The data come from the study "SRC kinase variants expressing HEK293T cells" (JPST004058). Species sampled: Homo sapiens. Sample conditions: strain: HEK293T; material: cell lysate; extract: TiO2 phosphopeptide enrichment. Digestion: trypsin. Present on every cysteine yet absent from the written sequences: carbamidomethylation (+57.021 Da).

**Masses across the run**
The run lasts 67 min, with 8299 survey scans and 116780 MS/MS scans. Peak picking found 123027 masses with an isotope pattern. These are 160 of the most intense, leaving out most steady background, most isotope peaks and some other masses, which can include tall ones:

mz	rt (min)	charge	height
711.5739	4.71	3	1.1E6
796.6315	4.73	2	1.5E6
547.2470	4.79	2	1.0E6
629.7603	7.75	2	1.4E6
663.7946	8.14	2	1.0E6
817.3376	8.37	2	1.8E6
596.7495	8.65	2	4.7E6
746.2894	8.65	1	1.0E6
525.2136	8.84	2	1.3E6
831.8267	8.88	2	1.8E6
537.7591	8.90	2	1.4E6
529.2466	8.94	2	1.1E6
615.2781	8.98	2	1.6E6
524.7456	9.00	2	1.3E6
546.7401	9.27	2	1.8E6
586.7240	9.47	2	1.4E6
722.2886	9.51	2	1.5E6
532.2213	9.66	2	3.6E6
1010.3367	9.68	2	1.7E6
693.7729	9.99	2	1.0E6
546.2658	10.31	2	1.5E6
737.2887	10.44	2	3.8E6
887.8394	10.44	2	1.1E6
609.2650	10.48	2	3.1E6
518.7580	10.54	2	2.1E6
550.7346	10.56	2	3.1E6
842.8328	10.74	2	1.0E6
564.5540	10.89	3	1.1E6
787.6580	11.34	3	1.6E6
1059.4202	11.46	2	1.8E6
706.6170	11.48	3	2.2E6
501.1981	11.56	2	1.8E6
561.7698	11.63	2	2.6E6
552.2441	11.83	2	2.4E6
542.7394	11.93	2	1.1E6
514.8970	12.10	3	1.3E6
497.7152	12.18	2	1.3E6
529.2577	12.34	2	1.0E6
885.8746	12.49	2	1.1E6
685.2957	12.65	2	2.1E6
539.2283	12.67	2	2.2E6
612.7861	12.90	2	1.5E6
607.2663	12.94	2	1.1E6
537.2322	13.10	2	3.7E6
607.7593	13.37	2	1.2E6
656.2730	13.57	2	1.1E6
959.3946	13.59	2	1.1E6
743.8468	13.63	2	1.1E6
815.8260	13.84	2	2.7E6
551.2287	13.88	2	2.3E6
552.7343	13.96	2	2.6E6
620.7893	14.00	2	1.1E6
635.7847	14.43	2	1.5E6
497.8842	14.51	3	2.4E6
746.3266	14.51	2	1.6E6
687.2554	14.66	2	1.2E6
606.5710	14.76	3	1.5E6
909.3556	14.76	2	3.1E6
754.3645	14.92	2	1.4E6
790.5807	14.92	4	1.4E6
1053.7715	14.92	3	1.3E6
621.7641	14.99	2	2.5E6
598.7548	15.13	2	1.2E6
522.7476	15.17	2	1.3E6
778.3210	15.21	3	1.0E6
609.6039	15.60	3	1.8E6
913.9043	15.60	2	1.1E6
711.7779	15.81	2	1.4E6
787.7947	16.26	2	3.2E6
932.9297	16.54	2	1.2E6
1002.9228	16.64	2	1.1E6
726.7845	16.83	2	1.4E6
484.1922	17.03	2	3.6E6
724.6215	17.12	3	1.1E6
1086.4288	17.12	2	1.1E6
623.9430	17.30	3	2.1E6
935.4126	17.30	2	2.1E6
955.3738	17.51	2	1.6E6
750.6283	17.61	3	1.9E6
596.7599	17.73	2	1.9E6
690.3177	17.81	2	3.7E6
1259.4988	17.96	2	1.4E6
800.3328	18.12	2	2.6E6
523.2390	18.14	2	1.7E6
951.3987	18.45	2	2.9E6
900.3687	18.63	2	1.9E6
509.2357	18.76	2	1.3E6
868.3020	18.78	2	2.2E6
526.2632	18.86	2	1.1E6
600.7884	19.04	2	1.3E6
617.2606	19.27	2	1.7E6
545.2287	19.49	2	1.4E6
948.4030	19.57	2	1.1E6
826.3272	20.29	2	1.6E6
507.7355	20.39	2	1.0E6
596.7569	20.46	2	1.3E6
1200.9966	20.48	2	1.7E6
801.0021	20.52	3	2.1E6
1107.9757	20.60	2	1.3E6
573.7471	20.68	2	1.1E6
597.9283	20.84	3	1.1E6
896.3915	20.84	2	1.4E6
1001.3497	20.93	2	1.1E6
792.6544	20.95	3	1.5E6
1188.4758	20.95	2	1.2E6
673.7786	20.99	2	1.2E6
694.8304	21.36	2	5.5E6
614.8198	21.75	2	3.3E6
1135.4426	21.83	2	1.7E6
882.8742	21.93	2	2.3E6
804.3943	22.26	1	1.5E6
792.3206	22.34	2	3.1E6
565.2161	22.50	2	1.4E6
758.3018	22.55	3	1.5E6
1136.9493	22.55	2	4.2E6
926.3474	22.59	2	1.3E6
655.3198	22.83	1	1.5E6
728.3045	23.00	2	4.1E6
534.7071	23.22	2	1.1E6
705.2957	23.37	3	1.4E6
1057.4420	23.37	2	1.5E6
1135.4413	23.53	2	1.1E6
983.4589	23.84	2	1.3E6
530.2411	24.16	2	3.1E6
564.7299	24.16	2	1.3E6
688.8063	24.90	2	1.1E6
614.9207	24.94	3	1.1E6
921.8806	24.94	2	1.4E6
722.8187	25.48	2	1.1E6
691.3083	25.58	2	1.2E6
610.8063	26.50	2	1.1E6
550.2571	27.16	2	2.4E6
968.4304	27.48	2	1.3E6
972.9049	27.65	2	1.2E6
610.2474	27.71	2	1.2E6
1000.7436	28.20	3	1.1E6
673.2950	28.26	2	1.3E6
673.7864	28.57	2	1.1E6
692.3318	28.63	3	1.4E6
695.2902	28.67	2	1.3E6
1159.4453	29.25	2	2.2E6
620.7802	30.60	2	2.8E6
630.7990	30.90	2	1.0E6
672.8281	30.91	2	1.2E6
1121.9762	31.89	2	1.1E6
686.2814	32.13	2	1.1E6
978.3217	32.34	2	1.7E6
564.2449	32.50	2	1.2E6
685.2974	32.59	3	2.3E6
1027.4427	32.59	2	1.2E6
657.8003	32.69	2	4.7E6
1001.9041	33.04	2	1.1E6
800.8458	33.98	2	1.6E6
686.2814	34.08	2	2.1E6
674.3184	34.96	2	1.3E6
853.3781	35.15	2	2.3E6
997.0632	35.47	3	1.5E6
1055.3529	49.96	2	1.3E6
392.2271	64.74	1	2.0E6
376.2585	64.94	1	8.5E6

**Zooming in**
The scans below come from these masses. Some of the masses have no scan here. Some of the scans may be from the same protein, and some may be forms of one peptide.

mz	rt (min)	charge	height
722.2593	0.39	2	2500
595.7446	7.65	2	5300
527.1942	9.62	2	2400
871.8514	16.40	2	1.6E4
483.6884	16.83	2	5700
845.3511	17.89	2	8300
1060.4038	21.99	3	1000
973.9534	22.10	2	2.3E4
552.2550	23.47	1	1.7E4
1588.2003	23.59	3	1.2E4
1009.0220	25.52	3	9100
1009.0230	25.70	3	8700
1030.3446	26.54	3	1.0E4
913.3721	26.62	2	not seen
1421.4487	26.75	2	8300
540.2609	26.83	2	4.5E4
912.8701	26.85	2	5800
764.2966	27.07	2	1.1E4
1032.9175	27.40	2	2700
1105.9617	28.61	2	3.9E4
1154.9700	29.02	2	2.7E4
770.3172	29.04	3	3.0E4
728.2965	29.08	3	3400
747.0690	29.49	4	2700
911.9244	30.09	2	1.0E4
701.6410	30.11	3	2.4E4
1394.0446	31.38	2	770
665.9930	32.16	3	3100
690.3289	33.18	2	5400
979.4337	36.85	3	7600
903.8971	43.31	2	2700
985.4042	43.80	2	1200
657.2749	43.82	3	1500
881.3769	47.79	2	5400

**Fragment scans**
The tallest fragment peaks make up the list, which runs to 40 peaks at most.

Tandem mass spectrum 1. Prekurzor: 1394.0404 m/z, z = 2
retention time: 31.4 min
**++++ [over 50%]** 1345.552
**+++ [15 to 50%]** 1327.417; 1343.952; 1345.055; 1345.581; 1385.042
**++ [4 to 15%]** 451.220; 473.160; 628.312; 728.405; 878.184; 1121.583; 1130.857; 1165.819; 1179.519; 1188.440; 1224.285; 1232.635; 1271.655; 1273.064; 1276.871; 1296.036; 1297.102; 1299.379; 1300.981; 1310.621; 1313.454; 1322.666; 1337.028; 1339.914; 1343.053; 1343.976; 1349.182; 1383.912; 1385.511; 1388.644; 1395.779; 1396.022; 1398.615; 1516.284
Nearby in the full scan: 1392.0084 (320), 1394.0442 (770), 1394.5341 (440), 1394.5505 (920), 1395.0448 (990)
Matches:
- KQETAAVCGET[+79.9663]DEEAGES[+79.9663]GGEGIFR (prob. 55%)
Peak labels:
  1345.552 p-98^2+ isotope
  1345.055 p-98^2+
  1385.042 p-18^2+
  1385.511 p-17^2+
  728.405 b7

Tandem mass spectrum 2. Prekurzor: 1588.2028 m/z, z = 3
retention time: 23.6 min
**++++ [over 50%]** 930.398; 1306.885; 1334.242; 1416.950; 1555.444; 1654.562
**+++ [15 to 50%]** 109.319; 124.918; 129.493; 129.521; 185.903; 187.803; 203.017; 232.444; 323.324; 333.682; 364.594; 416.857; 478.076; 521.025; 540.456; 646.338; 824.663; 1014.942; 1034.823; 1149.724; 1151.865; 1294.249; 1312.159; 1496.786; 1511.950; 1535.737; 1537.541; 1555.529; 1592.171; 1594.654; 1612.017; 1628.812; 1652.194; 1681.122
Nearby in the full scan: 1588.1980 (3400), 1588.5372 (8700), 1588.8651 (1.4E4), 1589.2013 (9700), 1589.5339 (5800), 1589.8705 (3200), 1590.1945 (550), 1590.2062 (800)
Matches: unidentified

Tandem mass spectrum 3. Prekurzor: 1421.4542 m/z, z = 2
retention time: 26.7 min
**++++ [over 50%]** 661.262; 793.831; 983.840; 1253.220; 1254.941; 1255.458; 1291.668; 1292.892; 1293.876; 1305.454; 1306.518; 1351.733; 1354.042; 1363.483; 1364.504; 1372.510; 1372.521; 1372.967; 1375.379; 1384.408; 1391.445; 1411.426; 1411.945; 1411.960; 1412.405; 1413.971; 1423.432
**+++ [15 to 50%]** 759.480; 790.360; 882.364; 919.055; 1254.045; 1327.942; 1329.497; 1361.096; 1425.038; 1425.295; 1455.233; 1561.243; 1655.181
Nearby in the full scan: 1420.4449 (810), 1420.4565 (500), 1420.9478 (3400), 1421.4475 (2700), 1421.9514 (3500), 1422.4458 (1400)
Matches: no confident match

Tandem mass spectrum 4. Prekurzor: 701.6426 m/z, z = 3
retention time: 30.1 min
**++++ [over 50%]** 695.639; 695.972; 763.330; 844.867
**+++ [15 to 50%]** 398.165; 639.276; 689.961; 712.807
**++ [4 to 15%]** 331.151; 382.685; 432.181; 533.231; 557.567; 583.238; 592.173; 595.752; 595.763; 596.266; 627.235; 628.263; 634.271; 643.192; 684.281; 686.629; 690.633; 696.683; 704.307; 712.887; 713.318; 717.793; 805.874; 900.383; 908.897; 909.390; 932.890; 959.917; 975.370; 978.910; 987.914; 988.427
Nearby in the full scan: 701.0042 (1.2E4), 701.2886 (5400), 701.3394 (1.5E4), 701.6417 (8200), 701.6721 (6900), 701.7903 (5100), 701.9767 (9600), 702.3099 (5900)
Matches:
- QGTQYTFSSIEREEY[+79.9663]GK (prob. 98%)
Peak labels:
  695.972 p-17^3+
  695.639 p-18^3+
  763.330 y12^2+
  844.867 y13^2+
  712.807 y11^2+
  639.276 y10^2+
  398.165 b4-17
  909.390 y14^2+ isotope
  900.383 y14-17^2+
  908.897 y14^2+
  704.307 y11-17^2+
  595.763 y9^2+
  987.914 y16^2+
  978.910 b16^2+

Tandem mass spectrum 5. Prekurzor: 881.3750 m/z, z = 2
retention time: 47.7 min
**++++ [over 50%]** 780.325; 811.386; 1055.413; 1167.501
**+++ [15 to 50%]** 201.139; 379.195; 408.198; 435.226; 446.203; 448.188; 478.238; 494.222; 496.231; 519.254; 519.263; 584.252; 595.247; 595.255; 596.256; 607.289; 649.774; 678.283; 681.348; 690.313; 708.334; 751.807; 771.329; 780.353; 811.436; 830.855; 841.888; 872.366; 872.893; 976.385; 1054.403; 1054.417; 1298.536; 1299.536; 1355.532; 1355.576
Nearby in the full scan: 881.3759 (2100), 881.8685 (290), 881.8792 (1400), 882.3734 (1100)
Matches:
- TTGFGMIY[+79.9663]DSLDYAK (prob. 99%)
Peak labels:
  780.325 y13^2+
  811.386 y7
  1167.501 y9
  678.283 y11^2+
  872.366 p-18^2+
  708.334 b7
  751.807 y12^2+
  446.203 b5-18
  595.255 b6
  830.855 y14^2+
  649.774 y10^2+
  1054.417 y8
  496.231 y4
  771.329 y13-18^2+
  478.238 y4-18
  1299.536 y10 isotope
  1298.536 y10
  1355.576 y11
  584.252 y9^2+

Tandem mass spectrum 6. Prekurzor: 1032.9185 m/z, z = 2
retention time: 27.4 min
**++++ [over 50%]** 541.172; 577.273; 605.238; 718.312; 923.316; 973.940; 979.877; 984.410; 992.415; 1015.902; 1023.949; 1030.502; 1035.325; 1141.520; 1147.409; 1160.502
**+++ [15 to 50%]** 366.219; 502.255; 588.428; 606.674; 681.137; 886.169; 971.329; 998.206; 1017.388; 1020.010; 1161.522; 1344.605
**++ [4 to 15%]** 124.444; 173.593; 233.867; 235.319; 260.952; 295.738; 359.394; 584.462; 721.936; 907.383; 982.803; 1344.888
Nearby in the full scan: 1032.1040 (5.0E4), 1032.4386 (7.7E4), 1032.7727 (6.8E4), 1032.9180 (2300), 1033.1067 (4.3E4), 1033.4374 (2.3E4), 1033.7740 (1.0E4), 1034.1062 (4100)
Matches:
- SSSY[+79.9663]SEANEPDLQMANGGK (prob. 45%)
Peak labels:
  1141.520 y11-18
  577.273 y6
  1035.325 b9
  1030.502 y10
  1344.605 y13

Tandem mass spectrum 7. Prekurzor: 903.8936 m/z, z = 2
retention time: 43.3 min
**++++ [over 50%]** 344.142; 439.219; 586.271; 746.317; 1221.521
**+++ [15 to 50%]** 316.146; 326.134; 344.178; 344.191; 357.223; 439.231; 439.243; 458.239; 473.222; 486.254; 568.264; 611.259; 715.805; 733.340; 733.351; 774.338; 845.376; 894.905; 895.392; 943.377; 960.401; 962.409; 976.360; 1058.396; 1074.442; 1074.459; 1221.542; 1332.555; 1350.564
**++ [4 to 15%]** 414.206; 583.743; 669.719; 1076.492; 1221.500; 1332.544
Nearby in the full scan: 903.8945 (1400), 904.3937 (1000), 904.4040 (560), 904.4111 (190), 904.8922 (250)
Matches:
- [+42.0106]-AETLEFNDVY[+79.9663]QEVK (prob. 99%)
Peak labels:
  746.317 y5
  439.219 b4-18
  586.271 b5
  1221.521 y9
  344.142 b3
  1350.564 y10
  895.392 p-17^2+
  611.259 y9^2+
  960.401 y7
  962.409 b8
  326.134 b3-18
  568.264 b5-18
  774.338 y12-17^2+
  733.340 b6
  894.905 p-18^2+
  1332.555 y10-18
  473.222 int. ETLE
  1074.442 y8
  845.376 y6
  486.254 y4-17
  316.146 a3
  943.377 y7-17

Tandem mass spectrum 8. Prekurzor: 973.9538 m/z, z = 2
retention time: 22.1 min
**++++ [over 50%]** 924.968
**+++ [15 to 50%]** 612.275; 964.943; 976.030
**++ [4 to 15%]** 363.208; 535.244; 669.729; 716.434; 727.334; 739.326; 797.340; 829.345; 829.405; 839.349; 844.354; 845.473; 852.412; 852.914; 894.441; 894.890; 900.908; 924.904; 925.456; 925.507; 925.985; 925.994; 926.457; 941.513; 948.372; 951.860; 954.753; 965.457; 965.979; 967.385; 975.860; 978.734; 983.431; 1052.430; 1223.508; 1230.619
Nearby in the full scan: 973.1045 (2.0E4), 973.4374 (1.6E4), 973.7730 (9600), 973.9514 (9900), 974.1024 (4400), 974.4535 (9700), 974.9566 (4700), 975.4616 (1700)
Matches:
- AAQGSQS[+79.9663]PTGHEGGTIQLK (prob. 50%)
- AAQGSQSPT[+79.9663]GHEGGTIQLK (prob. 25%)
- AAQGS[+79.9663]QSPTGHEGGTIQLK (prob. 10%)
Same sequence; the site is what is uncertain.
Peak labels (first sequence):
  924.968 p-98^2+
  612.275 b7-98
  964.943 p-18^2+
  844.354 b17^2+
  900.908 b18^2+
  965.457 p-17^2+
  845.473 y8
  716.434 y7

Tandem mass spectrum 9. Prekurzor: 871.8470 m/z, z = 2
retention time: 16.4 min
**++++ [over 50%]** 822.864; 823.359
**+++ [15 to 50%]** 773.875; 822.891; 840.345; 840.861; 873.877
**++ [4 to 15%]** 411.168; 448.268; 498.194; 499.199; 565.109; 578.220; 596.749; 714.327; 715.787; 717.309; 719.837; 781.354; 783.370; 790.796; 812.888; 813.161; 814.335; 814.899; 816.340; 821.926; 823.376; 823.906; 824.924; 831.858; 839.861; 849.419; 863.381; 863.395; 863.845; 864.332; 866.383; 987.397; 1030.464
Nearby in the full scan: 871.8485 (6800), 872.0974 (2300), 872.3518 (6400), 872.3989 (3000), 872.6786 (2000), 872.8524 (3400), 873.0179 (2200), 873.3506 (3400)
Matches:
- FM[+15.9949]EQSRS[+79.9663]PSVSPS[+79.9663]K (prob. 25%)
- FM[+15.9949]EQSRS[+79.9663]PSVS[+79.9663]PSK (prob. 15%)
- FM[+15.9949]EQS[+79.9663]RSPSVSPS[+79.9663]K (prob. 10%)
Same sequence; the site is what is uncertain.
Peak labels (first sequence):
  823.359 p-98^2+ isotope
  822.864 p-98^2+
  781.354 y7
  411.168 y3
  498.194 y4
  715.787 y12-18^2+

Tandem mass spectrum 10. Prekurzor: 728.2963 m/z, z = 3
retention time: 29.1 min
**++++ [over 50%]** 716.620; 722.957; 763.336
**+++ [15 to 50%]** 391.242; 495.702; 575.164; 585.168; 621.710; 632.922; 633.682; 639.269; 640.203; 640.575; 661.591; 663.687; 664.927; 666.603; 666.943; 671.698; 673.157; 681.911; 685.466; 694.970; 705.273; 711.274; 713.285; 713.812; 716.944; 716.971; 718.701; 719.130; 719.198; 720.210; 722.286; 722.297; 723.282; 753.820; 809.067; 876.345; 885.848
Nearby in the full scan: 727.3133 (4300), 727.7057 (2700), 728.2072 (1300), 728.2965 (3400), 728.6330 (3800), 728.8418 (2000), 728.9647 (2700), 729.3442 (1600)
Matches:
- QGTQY[+79.9663]TFSSIEREEY[+79.9663]GK (prob. 35%)
- QGT[+79.9663]QYTFSSIEREEY[+79.9663]GK (prob. 10%)
Same sequence; the site is what is uncertain.
Peak labels (first sequence):
  763.336 y12^2+
  666.943 y15^3+ isotope
  722.297 p-18^3+
  632.922 y14^3+
  666.603 y15^3+
  639.269 y10^2+
  876.345 y13-17^2+
  640.203 b5-18
  495.702 y7^2+

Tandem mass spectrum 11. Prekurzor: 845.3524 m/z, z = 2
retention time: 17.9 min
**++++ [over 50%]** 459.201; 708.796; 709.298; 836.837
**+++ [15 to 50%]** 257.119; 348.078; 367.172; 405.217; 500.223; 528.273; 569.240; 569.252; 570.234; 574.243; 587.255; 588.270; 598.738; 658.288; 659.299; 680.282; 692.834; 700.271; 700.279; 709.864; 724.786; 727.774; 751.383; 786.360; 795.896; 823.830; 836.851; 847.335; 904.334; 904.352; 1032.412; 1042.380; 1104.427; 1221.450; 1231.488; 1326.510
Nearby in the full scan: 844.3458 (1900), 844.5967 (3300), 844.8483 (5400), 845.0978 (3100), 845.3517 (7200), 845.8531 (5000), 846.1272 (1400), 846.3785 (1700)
Matches:
- SWGQQAQEY[+79.9663]QEQK (prob. 99%)
Peak labels:
  709.298 y11^2+ isotope
  459.201 b4
  708.796 y11^2+
  836.837 p-17^2+
  587.255 b5
  1032.412 y7
  570.234 b5-17
  1231.488 y9
  700.279 y11-17^2+
  569.252 b5-18
  680.282 y10^2+
  904.352 y6
  658.288 b6
  786.360 b7

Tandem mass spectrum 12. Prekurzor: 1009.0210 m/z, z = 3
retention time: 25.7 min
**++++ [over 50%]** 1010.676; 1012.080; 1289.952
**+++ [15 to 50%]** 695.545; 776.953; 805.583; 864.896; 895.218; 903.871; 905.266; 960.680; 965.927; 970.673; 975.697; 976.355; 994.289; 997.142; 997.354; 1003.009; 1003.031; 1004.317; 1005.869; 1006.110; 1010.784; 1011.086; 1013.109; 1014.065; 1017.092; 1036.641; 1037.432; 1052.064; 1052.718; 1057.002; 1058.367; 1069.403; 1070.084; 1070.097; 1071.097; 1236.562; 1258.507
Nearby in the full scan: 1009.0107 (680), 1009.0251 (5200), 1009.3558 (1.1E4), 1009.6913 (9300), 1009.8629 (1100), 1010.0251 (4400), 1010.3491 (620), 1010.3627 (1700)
Matches:
- EGM[+15.9949]NPSYDEY[+79.9663]ADSDEDQHDAY[+79.9663]LER (prob. 35%)
- EGM[+15.9949]NPSYDEYADS[+79.9663]DEDQHDAY[+79.9663]LER (prob. 5%)
- EGM[+15.9949]NPSYDEY[+79.9663]ADS[+79.9663]DEDQHDAYLER (prob. 5%)
Same sequence; the site is what is uncertain.
Peak labels (first sequence):
  1003.009 p-18^3+
  976.355 p-98^3+
  1058.367 y16^2+

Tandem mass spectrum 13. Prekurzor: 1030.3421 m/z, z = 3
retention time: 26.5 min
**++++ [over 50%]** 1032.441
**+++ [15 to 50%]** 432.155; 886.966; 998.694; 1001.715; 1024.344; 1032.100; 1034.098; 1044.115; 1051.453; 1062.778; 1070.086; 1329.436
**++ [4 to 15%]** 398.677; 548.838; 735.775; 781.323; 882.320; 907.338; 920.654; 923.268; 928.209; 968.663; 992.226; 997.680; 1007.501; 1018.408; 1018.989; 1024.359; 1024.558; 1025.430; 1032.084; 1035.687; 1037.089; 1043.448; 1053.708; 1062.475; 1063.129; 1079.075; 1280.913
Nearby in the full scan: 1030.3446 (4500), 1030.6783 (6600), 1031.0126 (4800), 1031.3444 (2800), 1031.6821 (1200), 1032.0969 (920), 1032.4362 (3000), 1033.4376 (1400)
Matches:
- EGMNPSY[+79.9663]DEY[+79.9663]ADSDEDQHDAY[+79.9663]LER (prob. 25%)
- EGMNPSY[+79.9663]DEYADS[+79.9663]DEDQHDAY[+79.9663]LER (prob. 10%)
- EGMNPSYDEY[+79.9663]ADS[+79.9663]DEDQHDAY[+79.9663]LER (prob. 10%)
Same sequence; the site is what is uncertain.
Peak labels (first sequence):
  1329.436 y20^2+
  1024.344 p-18^3+
  432.155 b4
  997.680 p-98^3+
  1280.913 y19^2+
  735.775 y11^2+

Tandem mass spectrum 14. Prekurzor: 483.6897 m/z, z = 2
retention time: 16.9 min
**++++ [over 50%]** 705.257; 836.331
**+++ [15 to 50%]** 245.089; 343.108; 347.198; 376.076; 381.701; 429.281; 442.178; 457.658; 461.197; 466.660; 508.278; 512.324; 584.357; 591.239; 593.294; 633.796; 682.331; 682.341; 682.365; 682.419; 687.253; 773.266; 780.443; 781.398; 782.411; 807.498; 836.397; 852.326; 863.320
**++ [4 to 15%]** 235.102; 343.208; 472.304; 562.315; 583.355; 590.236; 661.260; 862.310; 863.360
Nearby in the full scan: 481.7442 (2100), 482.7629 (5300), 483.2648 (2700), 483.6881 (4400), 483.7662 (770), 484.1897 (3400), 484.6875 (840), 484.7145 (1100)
Matches:
- NFDY[+79.9663]TAR (prob. 99%)
Peak labels:
  705.257 y5
  852.326 y6
  245.089 b2-17
  347.198 y3
  687.253 y5-18
  590.236 y4

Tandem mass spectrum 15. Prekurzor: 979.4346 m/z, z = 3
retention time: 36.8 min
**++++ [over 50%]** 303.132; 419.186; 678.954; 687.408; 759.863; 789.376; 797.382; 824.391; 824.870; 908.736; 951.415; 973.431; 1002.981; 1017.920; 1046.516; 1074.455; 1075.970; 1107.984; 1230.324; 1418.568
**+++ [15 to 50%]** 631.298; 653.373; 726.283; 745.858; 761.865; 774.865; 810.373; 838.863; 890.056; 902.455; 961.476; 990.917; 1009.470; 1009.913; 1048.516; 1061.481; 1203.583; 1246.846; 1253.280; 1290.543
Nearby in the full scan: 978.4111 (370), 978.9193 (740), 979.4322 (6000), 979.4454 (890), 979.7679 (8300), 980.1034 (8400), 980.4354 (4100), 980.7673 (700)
Matches:
- SQSEYKPDTPQSGLEY[+79.9663]SGIQELEDR (prob. 85%)
Peak labels:
  759.863 b14^2+
  419.186 y3
  1046.516 y9
  824.391 b15^2+
  1074.455 b19^2+
  303.132 b3
  789.376 y6
  1017.920 b18^2+
  973.431 p-18^3+
  1418.568 y11
  631.298 b11^2+
  902.455 y7

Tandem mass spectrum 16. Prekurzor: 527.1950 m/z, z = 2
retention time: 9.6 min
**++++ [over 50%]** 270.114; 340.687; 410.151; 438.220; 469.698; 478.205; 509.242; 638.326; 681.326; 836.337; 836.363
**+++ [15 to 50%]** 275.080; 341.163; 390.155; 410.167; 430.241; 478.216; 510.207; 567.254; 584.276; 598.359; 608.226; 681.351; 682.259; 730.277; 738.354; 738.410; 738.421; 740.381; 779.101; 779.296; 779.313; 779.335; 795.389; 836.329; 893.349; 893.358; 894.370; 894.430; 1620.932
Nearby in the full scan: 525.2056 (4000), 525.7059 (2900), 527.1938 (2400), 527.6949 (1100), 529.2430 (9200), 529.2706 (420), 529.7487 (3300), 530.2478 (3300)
Matches:
- CGGPGDAS[+79.9663]PR (prob. 99%)
Peak labels:
  478.205 p-98^2+
  410.151 y8-17^2+
  681.326 y7-98
  779.313 y7
  390.155 y7^2+
  341.163 y7-98^2+
  275.080 b3
  836.329 y8
  682.259 y6
  738.354 y8-98
  584.276 y6-98
  510.207 y4
  893.349 y9

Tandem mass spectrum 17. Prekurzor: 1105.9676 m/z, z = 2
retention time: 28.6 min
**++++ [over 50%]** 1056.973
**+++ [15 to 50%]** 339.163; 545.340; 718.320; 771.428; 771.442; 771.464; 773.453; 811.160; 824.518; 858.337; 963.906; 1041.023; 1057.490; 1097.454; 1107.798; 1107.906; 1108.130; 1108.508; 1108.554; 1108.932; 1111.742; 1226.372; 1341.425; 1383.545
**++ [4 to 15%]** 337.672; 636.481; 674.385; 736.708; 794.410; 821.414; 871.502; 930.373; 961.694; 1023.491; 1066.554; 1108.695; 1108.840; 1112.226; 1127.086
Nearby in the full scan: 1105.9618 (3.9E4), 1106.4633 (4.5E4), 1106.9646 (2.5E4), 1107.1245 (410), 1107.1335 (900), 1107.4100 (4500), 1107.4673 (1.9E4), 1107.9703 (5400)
Matches:
- SAYQEY[+79.9663]DSDSDVPEELKR (prob. 25%)
- SAYQEYDS[+79.9663]DSDVPEELKR (prob. 20%)
- S[+79.9663]AYQEYDSDSDVPEELKR (prob. 20%)
- SAYQEYDSDS[+79.9663]DVPEELKR (prob. 20%)
Same sequence; the site is what is uncertain.
Peak labels (first sequence):
  1056.973 p-98^2+
  545.340 y4
  1226.372 b10
  771.442 y6
  1097.454 p-17^2+
  1341.425 b11
  674.385 y5

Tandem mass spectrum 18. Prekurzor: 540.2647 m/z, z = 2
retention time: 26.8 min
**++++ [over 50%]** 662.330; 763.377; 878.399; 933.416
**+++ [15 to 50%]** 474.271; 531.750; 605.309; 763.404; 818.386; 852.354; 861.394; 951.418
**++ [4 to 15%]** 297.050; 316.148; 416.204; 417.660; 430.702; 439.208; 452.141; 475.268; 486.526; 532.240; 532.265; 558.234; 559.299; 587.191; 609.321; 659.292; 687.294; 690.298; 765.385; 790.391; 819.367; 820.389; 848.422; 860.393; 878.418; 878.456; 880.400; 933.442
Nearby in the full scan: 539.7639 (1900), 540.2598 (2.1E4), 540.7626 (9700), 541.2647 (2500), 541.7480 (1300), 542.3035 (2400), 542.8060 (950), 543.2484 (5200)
Matches:
- KVY[+79.9663]SFLDK (prob. 95%)
Peak labels:
  933.416 b7
  951.418 y7
  852.354 y6
  531.750 p-17^2+
  818.386 b6
  790.391 a6
  609.321 y5
  558.234 b4
  687.294 b5-18

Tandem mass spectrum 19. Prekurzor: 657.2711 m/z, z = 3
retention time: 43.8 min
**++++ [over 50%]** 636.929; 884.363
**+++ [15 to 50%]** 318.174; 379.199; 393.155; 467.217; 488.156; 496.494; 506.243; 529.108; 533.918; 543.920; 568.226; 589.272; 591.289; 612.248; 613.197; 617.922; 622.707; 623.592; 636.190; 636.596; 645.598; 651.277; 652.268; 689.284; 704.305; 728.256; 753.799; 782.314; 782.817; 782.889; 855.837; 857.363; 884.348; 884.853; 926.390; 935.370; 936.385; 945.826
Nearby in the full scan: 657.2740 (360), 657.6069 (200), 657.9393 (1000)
Compared with scan 5, this peptide measures about 208.06 Da heavier. Moved by the same mass, divided by the ion's charge: that scan's y10^2+ to 753.799 (y11^2+ here), y11^2+ to 782.314 (y12^2+ here), y12^2+ to 855.837 (y13^2+ here), y13^2+ to 884.363 (y14^2+ here).
Matches:
- TTGFGMIY[+79.9663]DSLDY[+79.9663]AKK (prob. 85%)
Peak labels:
  884.363 y14^2+
  704.305 y5
  782.817 y12^2+ isotope
  651.277 p-18^3+
  782.314 y12^2+
  855.837 y13^2+
  753.799 y11^2+
  623.592 y15^3+
  589.272 y4

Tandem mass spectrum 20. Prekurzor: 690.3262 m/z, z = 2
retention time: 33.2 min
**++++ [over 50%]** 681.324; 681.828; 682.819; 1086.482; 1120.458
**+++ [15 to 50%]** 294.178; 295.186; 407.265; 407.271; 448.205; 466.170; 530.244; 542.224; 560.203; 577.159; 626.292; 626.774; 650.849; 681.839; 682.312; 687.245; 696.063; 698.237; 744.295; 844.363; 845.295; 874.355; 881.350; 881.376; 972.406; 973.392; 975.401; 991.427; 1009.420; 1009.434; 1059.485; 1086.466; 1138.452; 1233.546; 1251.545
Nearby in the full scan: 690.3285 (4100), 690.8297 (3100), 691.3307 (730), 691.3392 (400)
Matches:
- KLEEY[+79.9663]ETLFK (prob. 90%)
Peak labels:
  681.828 p-17^2+
  1120.458 y8-18
  681.324 p-18^2+
  1086.482 b8
  1233.546 b9
  294.178 y2
  1251.545 y9
  407.265 y3
  626.292 y9^2+
  1009.434 y7
  973.392 b7
  991.427 y7-18
  1138.452 y8

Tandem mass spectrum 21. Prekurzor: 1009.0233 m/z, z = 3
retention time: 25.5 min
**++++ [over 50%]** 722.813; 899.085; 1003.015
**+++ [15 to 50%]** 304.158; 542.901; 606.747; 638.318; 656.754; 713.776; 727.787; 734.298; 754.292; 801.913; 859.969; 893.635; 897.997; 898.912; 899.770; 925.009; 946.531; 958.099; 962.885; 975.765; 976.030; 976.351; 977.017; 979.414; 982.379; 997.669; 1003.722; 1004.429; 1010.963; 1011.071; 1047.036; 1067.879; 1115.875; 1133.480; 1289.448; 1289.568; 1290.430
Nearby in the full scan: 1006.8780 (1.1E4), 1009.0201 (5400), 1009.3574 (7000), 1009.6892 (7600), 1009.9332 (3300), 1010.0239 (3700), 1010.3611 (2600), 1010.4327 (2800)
Matches:
- EGM[+15.9949]NPSYDEY[+79.9663]ADSDEDQHDAY[+79.9663]LER (prob. 35%)
- EGM[+15.9949]NPSYDEYADS[+79.9663]DEDQHDAY[+79.9663]LER (prob. 10%)
- EGM[+15.9949]NPSYDEY[+79.9663]ADS[+79.9663]DEDQHDAYLER (prob. 5%)
Same sequence; the site is what is uncertain.
Peak labels (first sequence):
  1003.015 p-18^3+
  1289.448 y20^2+
  1115.875 y17^2+
  304.158 y2
  976.351 p-98^3+

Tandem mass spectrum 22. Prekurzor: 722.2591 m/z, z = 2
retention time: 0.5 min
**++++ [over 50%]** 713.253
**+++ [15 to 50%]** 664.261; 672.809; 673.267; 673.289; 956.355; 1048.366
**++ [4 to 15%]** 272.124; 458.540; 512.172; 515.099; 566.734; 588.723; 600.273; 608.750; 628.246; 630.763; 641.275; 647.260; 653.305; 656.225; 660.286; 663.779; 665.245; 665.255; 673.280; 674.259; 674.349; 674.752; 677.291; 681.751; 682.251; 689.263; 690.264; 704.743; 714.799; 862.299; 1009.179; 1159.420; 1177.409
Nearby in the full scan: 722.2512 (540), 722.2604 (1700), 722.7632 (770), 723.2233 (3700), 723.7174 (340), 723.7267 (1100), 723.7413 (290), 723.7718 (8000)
Matches:
- EHEADTANM[+15.9949]S[+79.9663]DK (prob. 60%)
- EHEADT[+79.9663]ANM[+15.9949]SDK (prob. 25%)
Same sequence; the site is what is uncertain.
Peak labels (first sequence):
  713.253 p-18^2+
  673.267 p-98^2+
  1048.366 y9
  512.172 y4-64
  665.255 b6-18
  608.750 y11-98^2+
  862.299 y7
  690.264 p-64^2+
  1177.409 y10
  1159.420 y10-18

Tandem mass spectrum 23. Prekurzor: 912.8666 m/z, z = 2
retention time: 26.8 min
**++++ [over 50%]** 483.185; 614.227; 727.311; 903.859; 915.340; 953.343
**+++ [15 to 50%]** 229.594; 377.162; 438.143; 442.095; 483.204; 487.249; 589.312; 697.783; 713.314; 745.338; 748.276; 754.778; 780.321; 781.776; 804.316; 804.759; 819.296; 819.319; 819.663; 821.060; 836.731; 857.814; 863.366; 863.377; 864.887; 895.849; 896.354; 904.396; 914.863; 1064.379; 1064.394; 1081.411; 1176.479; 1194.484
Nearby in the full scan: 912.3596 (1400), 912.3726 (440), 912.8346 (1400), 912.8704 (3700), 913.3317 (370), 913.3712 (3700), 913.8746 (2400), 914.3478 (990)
Matches:
- QGAENMIQMY[+79.9663]SNGSSK (prob. 50%)
- QGAENMIQMYSNGSS[+79.9663]K (prob. 5%)
Same sequence; the site is what is uncertain.
Peak labels (first sequence):
  903.859 p-18^2+
  614.227 b6-17
  953.343 y8
  727.311 b7-17
  483.185 b5-17
  1081.411 y9
  1194.484 y10
  1064.379 y9-17
  1176.479 y10-18

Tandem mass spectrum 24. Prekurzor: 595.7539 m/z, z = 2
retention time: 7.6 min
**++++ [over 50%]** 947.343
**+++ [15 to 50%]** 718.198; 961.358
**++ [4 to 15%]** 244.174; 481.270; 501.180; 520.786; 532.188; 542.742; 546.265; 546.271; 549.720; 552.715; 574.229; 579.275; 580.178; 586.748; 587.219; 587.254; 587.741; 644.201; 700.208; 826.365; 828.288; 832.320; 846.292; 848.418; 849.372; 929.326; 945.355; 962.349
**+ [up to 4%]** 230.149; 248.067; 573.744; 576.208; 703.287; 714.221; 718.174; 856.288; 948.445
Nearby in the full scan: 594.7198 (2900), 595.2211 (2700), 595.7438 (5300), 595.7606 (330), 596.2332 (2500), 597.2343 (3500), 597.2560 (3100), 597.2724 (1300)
Matches:
- TKTY[+79.9663]EEDPK (prob. 98%)
Peak labels:
  947.343 b7
  961.358 y7
  929.326 b7-18
  832.320 b6
  586.748 p-18^2+
  574.229 b4
  230.149 b2

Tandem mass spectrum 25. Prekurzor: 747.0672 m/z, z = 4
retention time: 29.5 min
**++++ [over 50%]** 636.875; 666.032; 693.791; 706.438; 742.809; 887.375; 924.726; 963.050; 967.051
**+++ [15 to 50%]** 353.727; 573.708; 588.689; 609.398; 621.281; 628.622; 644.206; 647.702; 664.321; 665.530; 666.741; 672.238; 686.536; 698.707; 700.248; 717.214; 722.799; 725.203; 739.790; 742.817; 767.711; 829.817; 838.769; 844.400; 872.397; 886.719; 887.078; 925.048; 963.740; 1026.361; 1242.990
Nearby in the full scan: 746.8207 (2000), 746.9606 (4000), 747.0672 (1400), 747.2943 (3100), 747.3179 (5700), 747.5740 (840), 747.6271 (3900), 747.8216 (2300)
Matches:
- VNNPDNHAHY[+79.9663]TEADDDDFEPHAIIR (prob. 60%)
Peak labels:
  706.438 y6
  924.726 y23^3+
  742.809 p-17^4+
  693.791 y23^4+
  353.727 y6^2+
  872.397 y15^2+
  664.321 y11^2+
  886.719 y22^3+
  829.817 b14^2+

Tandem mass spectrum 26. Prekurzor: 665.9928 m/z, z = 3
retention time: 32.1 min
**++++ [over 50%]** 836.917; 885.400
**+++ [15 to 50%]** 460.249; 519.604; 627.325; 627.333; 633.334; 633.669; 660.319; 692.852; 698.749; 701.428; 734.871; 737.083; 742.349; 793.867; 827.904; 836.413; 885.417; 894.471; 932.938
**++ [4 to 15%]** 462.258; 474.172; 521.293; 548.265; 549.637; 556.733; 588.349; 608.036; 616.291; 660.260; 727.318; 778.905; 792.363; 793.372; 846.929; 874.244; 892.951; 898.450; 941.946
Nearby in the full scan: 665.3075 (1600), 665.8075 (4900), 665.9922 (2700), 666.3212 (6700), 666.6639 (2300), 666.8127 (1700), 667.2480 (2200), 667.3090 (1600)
Matches:
- ILDATDQES[+79.9663]LELKPTSR (prob. 95%)
Peak labels:
  885.400 y15^2+
  827.904 y14^2+
  692.852 y12-98^2+
  460.249 y4
  660.319 p-17^3+
  836.413 y15-98^2+
  701.428 y6
  633.334 p-98^3+
  932.938 y16-18^2+
  778.905 y14-98^2+
  588.349 y5
  792.363 y13^2+
  892.951 y16-98^2+
  941.946 y16^2+

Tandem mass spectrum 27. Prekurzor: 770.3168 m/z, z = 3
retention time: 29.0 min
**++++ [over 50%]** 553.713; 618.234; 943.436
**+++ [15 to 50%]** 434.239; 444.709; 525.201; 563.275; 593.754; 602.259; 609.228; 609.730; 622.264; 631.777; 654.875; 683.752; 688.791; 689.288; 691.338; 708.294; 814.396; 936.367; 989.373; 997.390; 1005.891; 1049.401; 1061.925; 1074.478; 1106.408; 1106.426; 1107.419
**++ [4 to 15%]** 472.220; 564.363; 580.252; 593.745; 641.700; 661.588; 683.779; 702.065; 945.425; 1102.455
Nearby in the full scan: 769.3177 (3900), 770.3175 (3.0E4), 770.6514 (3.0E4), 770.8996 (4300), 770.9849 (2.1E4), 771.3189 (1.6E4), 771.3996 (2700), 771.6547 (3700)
Matches:
- DALQKEEEMEGDY[+79.9663]QETWK (prob. 99%)
Peak labels:
  553.713 y8^2+
  943.436 b8
  618.234 y9^2+
  602.259 b10^2+
  1074.478 b9
  708.294 y16^3+
  683.752 y10^2+
  609.730 y9-17^2+
  1049.401 y7
  1061.925 y16^2+
  525.201 y7^2+
  622.264 b11-17^2+
  563.275 y4
  1106.426 y8
  593.754 b10-17^2+
  434.239 y3
  691.338 y5
  609.228 y9-18^2+
  814.396 b7
  472.220 b8^2+

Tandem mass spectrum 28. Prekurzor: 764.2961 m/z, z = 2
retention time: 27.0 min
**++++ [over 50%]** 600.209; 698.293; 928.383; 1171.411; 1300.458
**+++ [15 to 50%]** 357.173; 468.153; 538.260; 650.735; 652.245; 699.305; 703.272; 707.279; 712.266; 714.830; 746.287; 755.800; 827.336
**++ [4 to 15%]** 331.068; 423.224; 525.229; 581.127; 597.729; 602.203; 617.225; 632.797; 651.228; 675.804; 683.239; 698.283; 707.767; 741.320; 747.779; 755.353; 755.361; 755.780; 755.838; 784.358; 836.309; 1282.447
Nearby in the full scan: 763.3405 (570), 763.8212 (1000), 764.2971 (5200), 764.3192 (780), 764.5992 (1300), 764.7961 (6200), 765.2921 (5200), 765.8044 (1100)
Matches:
- NLEY[+79.9663]TECDTFR (prob. 99%)
Peak labels:
  1171.411 y8
  928.383 y7
  1300.458 y9
  600.209 b4
  698.293 y5
  827.336 y6
  538.260 y4
  650.735 y9^2+
  357.173 b3
  707.279 y10^2+
  1282.447 y9-18
  683.239 b5-18
  755.780 p-17^2+

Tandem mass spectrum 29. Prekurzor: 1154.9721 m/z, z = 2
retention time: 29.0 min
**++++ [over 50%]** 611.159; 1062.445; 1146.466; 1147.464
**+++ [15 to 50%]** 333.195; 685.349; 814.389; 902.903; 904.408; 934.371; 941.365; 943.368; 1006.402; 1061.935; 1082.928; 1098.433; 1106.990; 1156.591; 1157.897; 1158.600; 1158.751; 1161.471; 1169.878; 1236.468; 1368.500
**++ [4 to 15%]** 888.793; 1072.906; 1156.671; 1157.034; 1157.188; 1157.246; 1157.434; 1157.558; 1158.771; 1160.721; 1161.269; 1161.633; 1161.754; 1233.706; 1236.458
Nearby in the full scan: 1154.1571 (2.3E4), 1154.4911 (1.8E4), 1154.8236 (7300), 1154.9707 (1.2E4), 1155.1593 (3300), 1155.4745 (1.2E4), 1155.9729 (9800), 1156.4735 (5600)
Matches:
- DALQKEEEMEGDY[+79.9663]QETWK (prob. 75%)
- DALQKEEEMEGDYQET[+79.9663]WK (prob. 10%)
Same sequence; the site is what is uncertain.
Peak labels (first sequence):
  1146.466 p-17^2+
  685.349 b6
  941.365 y14^2+
  814.389 b7
  934.371 y6
  333.195 y2
  1061.935 y16^2+
  1072.906 b17-18^2+

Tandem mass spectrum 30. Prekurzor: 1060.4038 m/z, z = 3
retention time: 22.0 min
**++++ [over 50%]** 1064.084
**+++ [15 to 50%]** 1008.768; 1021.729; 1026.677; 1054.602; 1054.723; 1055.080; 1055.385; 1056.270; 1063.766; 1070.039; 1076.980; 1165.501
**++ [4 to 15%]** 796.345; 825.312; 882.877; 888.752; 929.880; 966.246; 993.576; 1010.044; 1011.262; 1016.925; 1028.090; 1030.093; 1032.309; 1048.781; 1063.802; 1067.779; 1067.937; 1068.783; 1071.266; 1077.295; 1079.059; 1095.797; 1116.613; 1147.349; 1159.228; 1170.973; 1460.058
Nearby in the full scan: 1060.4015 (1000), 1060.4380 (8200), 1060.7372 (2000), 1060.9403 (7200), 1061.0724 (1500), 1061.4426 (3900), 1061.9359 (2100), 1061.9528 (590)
Matches: unassigned

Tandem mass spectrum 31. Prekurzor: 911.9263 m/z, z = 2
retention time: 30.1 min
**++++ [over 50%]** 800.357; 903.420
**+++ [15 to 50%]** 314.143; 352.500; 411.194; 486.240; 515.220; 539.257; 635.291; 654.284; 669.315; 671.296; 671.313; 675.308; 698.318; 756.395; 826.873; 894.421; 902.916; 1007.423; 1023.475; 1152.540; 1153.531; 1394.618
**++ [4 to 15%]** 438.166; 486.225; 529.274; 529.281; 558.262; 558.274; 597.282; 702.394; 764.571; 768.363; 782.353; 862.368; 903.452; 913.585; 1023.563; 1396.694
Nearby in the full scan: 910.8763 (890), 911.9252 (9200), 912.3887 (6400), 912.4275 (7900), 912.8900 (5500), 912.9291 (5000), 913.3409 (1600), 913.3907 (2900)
Matches:
- GLGGSGGAGGPPGTPY[+79.9663]ELAK (prob. 90%)
Peak labels:
  903.420 p-17^2+
  800.357 y6
  902.916 p-18^2+
  1152.540 y10
  671.313 b10
  539.257 b8-18
  669.315 y13^2+
  411.194 b6-18
  826.873 y18^2+
  1023.475 b14
  1394.618 y14
  486.225 b7
  768.363 b11
  782.353 y6-18

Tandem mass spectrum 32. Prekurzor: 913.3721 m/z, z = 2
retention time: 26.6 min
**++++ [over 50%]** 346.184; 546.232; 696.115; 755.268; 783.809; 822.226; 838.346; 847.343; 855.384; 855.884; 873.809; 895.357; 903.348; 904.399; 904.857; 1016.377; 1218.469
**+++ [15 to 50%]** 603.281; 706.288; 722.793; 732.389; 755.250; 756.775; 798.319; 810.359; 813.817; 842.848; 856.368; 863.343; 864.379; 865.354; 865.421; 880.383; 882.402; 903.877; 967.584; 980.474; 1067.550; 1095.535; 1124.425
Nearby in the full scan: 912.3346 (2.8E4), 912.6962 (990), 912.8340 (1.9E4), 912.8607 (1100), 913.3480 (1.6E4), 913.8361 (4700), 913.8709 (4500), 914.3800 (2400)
Matches:
- AAGFSSSTTSTS[+79.9663]WEGNR (prob. 65%)
- AAGFSSSTTST[+79.9663]SWEGNR (prob. 15%)
- AAGFSSSTTS[+79.9663]TSWEGNR (prob. 5%)
Same sequence; the site is what is uncertain.
Peak labels (first sequence):
  904.857 p-17^2+
  1016.377 y8
  1218.469 y10
  346.184 y3
  864.379 p-98^2+
  810.359 b9
  813.817 y14^2+

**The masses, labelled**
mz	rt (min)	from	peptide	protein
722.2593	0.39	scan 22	EHEADTANM[+15.9949]S[+79.9663]DK (site uncertain)	NAA15
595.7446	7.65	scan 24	TKTY[+79.9663]EEDPK	DHX29
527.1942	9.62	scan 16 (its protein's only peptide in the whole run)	CGGPGDAS[+79.9663]PR	WEE1 (rests on one peptide)
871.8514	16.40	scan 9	FM[+15.9949]EQSRS[+79.9663]PSVSPS[+79.9663]K (only a guess)	VPS50, if the peptide is right
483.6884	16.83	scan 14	NFDY[+79.9663]TAR	DHX29
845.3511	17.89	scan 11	SWGQQAQEY[+79.9663]QEQK	CARMIL1
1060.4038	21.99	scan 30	unassigned	-
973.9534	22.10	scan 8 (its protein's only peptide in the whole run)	AAQGSQS[+79.9663]PTGHEGGTIQLK (site uncertain)	TRO (rests on one peptide)
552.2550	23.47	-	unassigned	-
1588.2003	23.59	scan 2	unassigned	-
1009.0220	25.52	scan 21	EGM[+15.9949]NPSYDEY[+79.9663]ADSDEDQHDAY[+79.9663]LER (only a guess)	SSRP1, if the peptide is right
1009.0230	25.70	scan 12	EGM[+15.9949]NPSYDEY[+79.9663]ADSDEDQHDAY[+79.9663]LER (only a guess)	SSRP1, if the peptide is right
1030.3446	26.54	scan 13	EGMNPSY[+79.9663]DEY[+79.9663]ADSDEDQHDAY[+79.9663]LER (only a guess)	SSRP1, if the peptide is right
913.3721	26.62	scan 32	AAGFSSSTTSTS[+79.9663]WEGNR (site uncertain)	DHX29
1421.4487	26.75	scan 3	unassigned	-
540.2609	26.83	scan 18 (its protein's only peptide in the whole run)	KVY[+79.9663]SFLDK	NUP188 (rests on one peptide)
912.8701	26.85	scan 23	QGAENMIQMY[+79.9663]SNGSSK (only a guess)	PKN2, if the peptide is right
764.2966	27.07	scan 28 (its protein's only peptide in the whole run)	NLEY[+79.9663]TECDTFR	ZNF302 (rests on one peptide)
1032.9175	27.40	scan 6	SSSY[+79.9663]SEANEPDLQMANGGK (only a guess)	DAB2IP, if the peptide is right
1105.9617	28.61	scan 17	SAYQEY[+79.9663]DSDSDVPEELKR (site uncertain)	VPS50
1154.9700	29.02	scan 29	DALQKEEEMEGDY[+79.9663]QETWK (site uncertain)	ELOA
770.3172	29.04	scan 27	DALQKEEEMEGDY[+79.9663]QETWK	ELOA
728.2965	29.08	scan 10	QGTQY[+79.9663]TFSSIEREEY[+79.9663]GK (only a guess)	SSRP1, if the peptide is right
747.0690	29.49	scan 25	VNNPDNHAHY[+79.9663]TEADDDDFEPHAIIR (uncertain)	MAP4K5, if the peptide is right
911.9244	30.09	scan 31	GLGGSGGAGGPPGTPY[+79.9663]ELAK	PRR12
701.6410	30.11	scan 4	QGTQYTFSSIEREEY[+79.9663]GK	SSRP1
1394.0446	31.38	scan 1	KQETAAVCGET[+79.9663]DEEAGES[+79.9663]GGEGIFR (uncertain)	PRR12, if the peptide is right
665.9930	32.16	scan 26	ILDATDQES[+79.9663]LELKPTSR	KIAA0319L
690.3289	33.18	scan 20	KLEEY[+79.9663]ETLFK	DAB2IP
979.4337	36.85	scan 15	SQSEYKPDTPQSGLEY[+79.9663]SGIQELEDR	PKN2
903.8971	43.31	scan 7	[+42.0106]-AETLEFNDVY[+79.9663]QEVK	SSRP1
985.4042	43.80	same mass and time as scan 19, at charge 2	TTGFGMIY[+79.9663]DSLDY[+79.9663]AKK	RPS24
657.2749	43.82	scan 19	TTGFGMIY[+79.9663]DSLDY[+79.9663]AKK	RPS24
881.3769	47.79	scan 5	TTGFGMIY[+79.9663]DSLDYAK	RPS24

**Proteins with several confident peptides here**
- Scans 4 and 7: 2 peptides of FACT complex subunit SSRP1 (SSRP1, Q08945). These scans cover residues 2-15 and 397-413 of its 709 residues. Scans 10, 12, 13 and 21 may belong here too.
- Scans 5 and 19: 2 peptides of Small ribosomal subunit protein eS24 (RPS24, P62847). These scans cover residues 69-84 of its 133 residues.
- Scans 14, 24 and 32: 3 peptides of ATP-dependent RNA helicase DHX29 (DHX29, Q7Z478). These scans cover residues 207-215, 366-372 and 1187-1203 of its 1369 residues.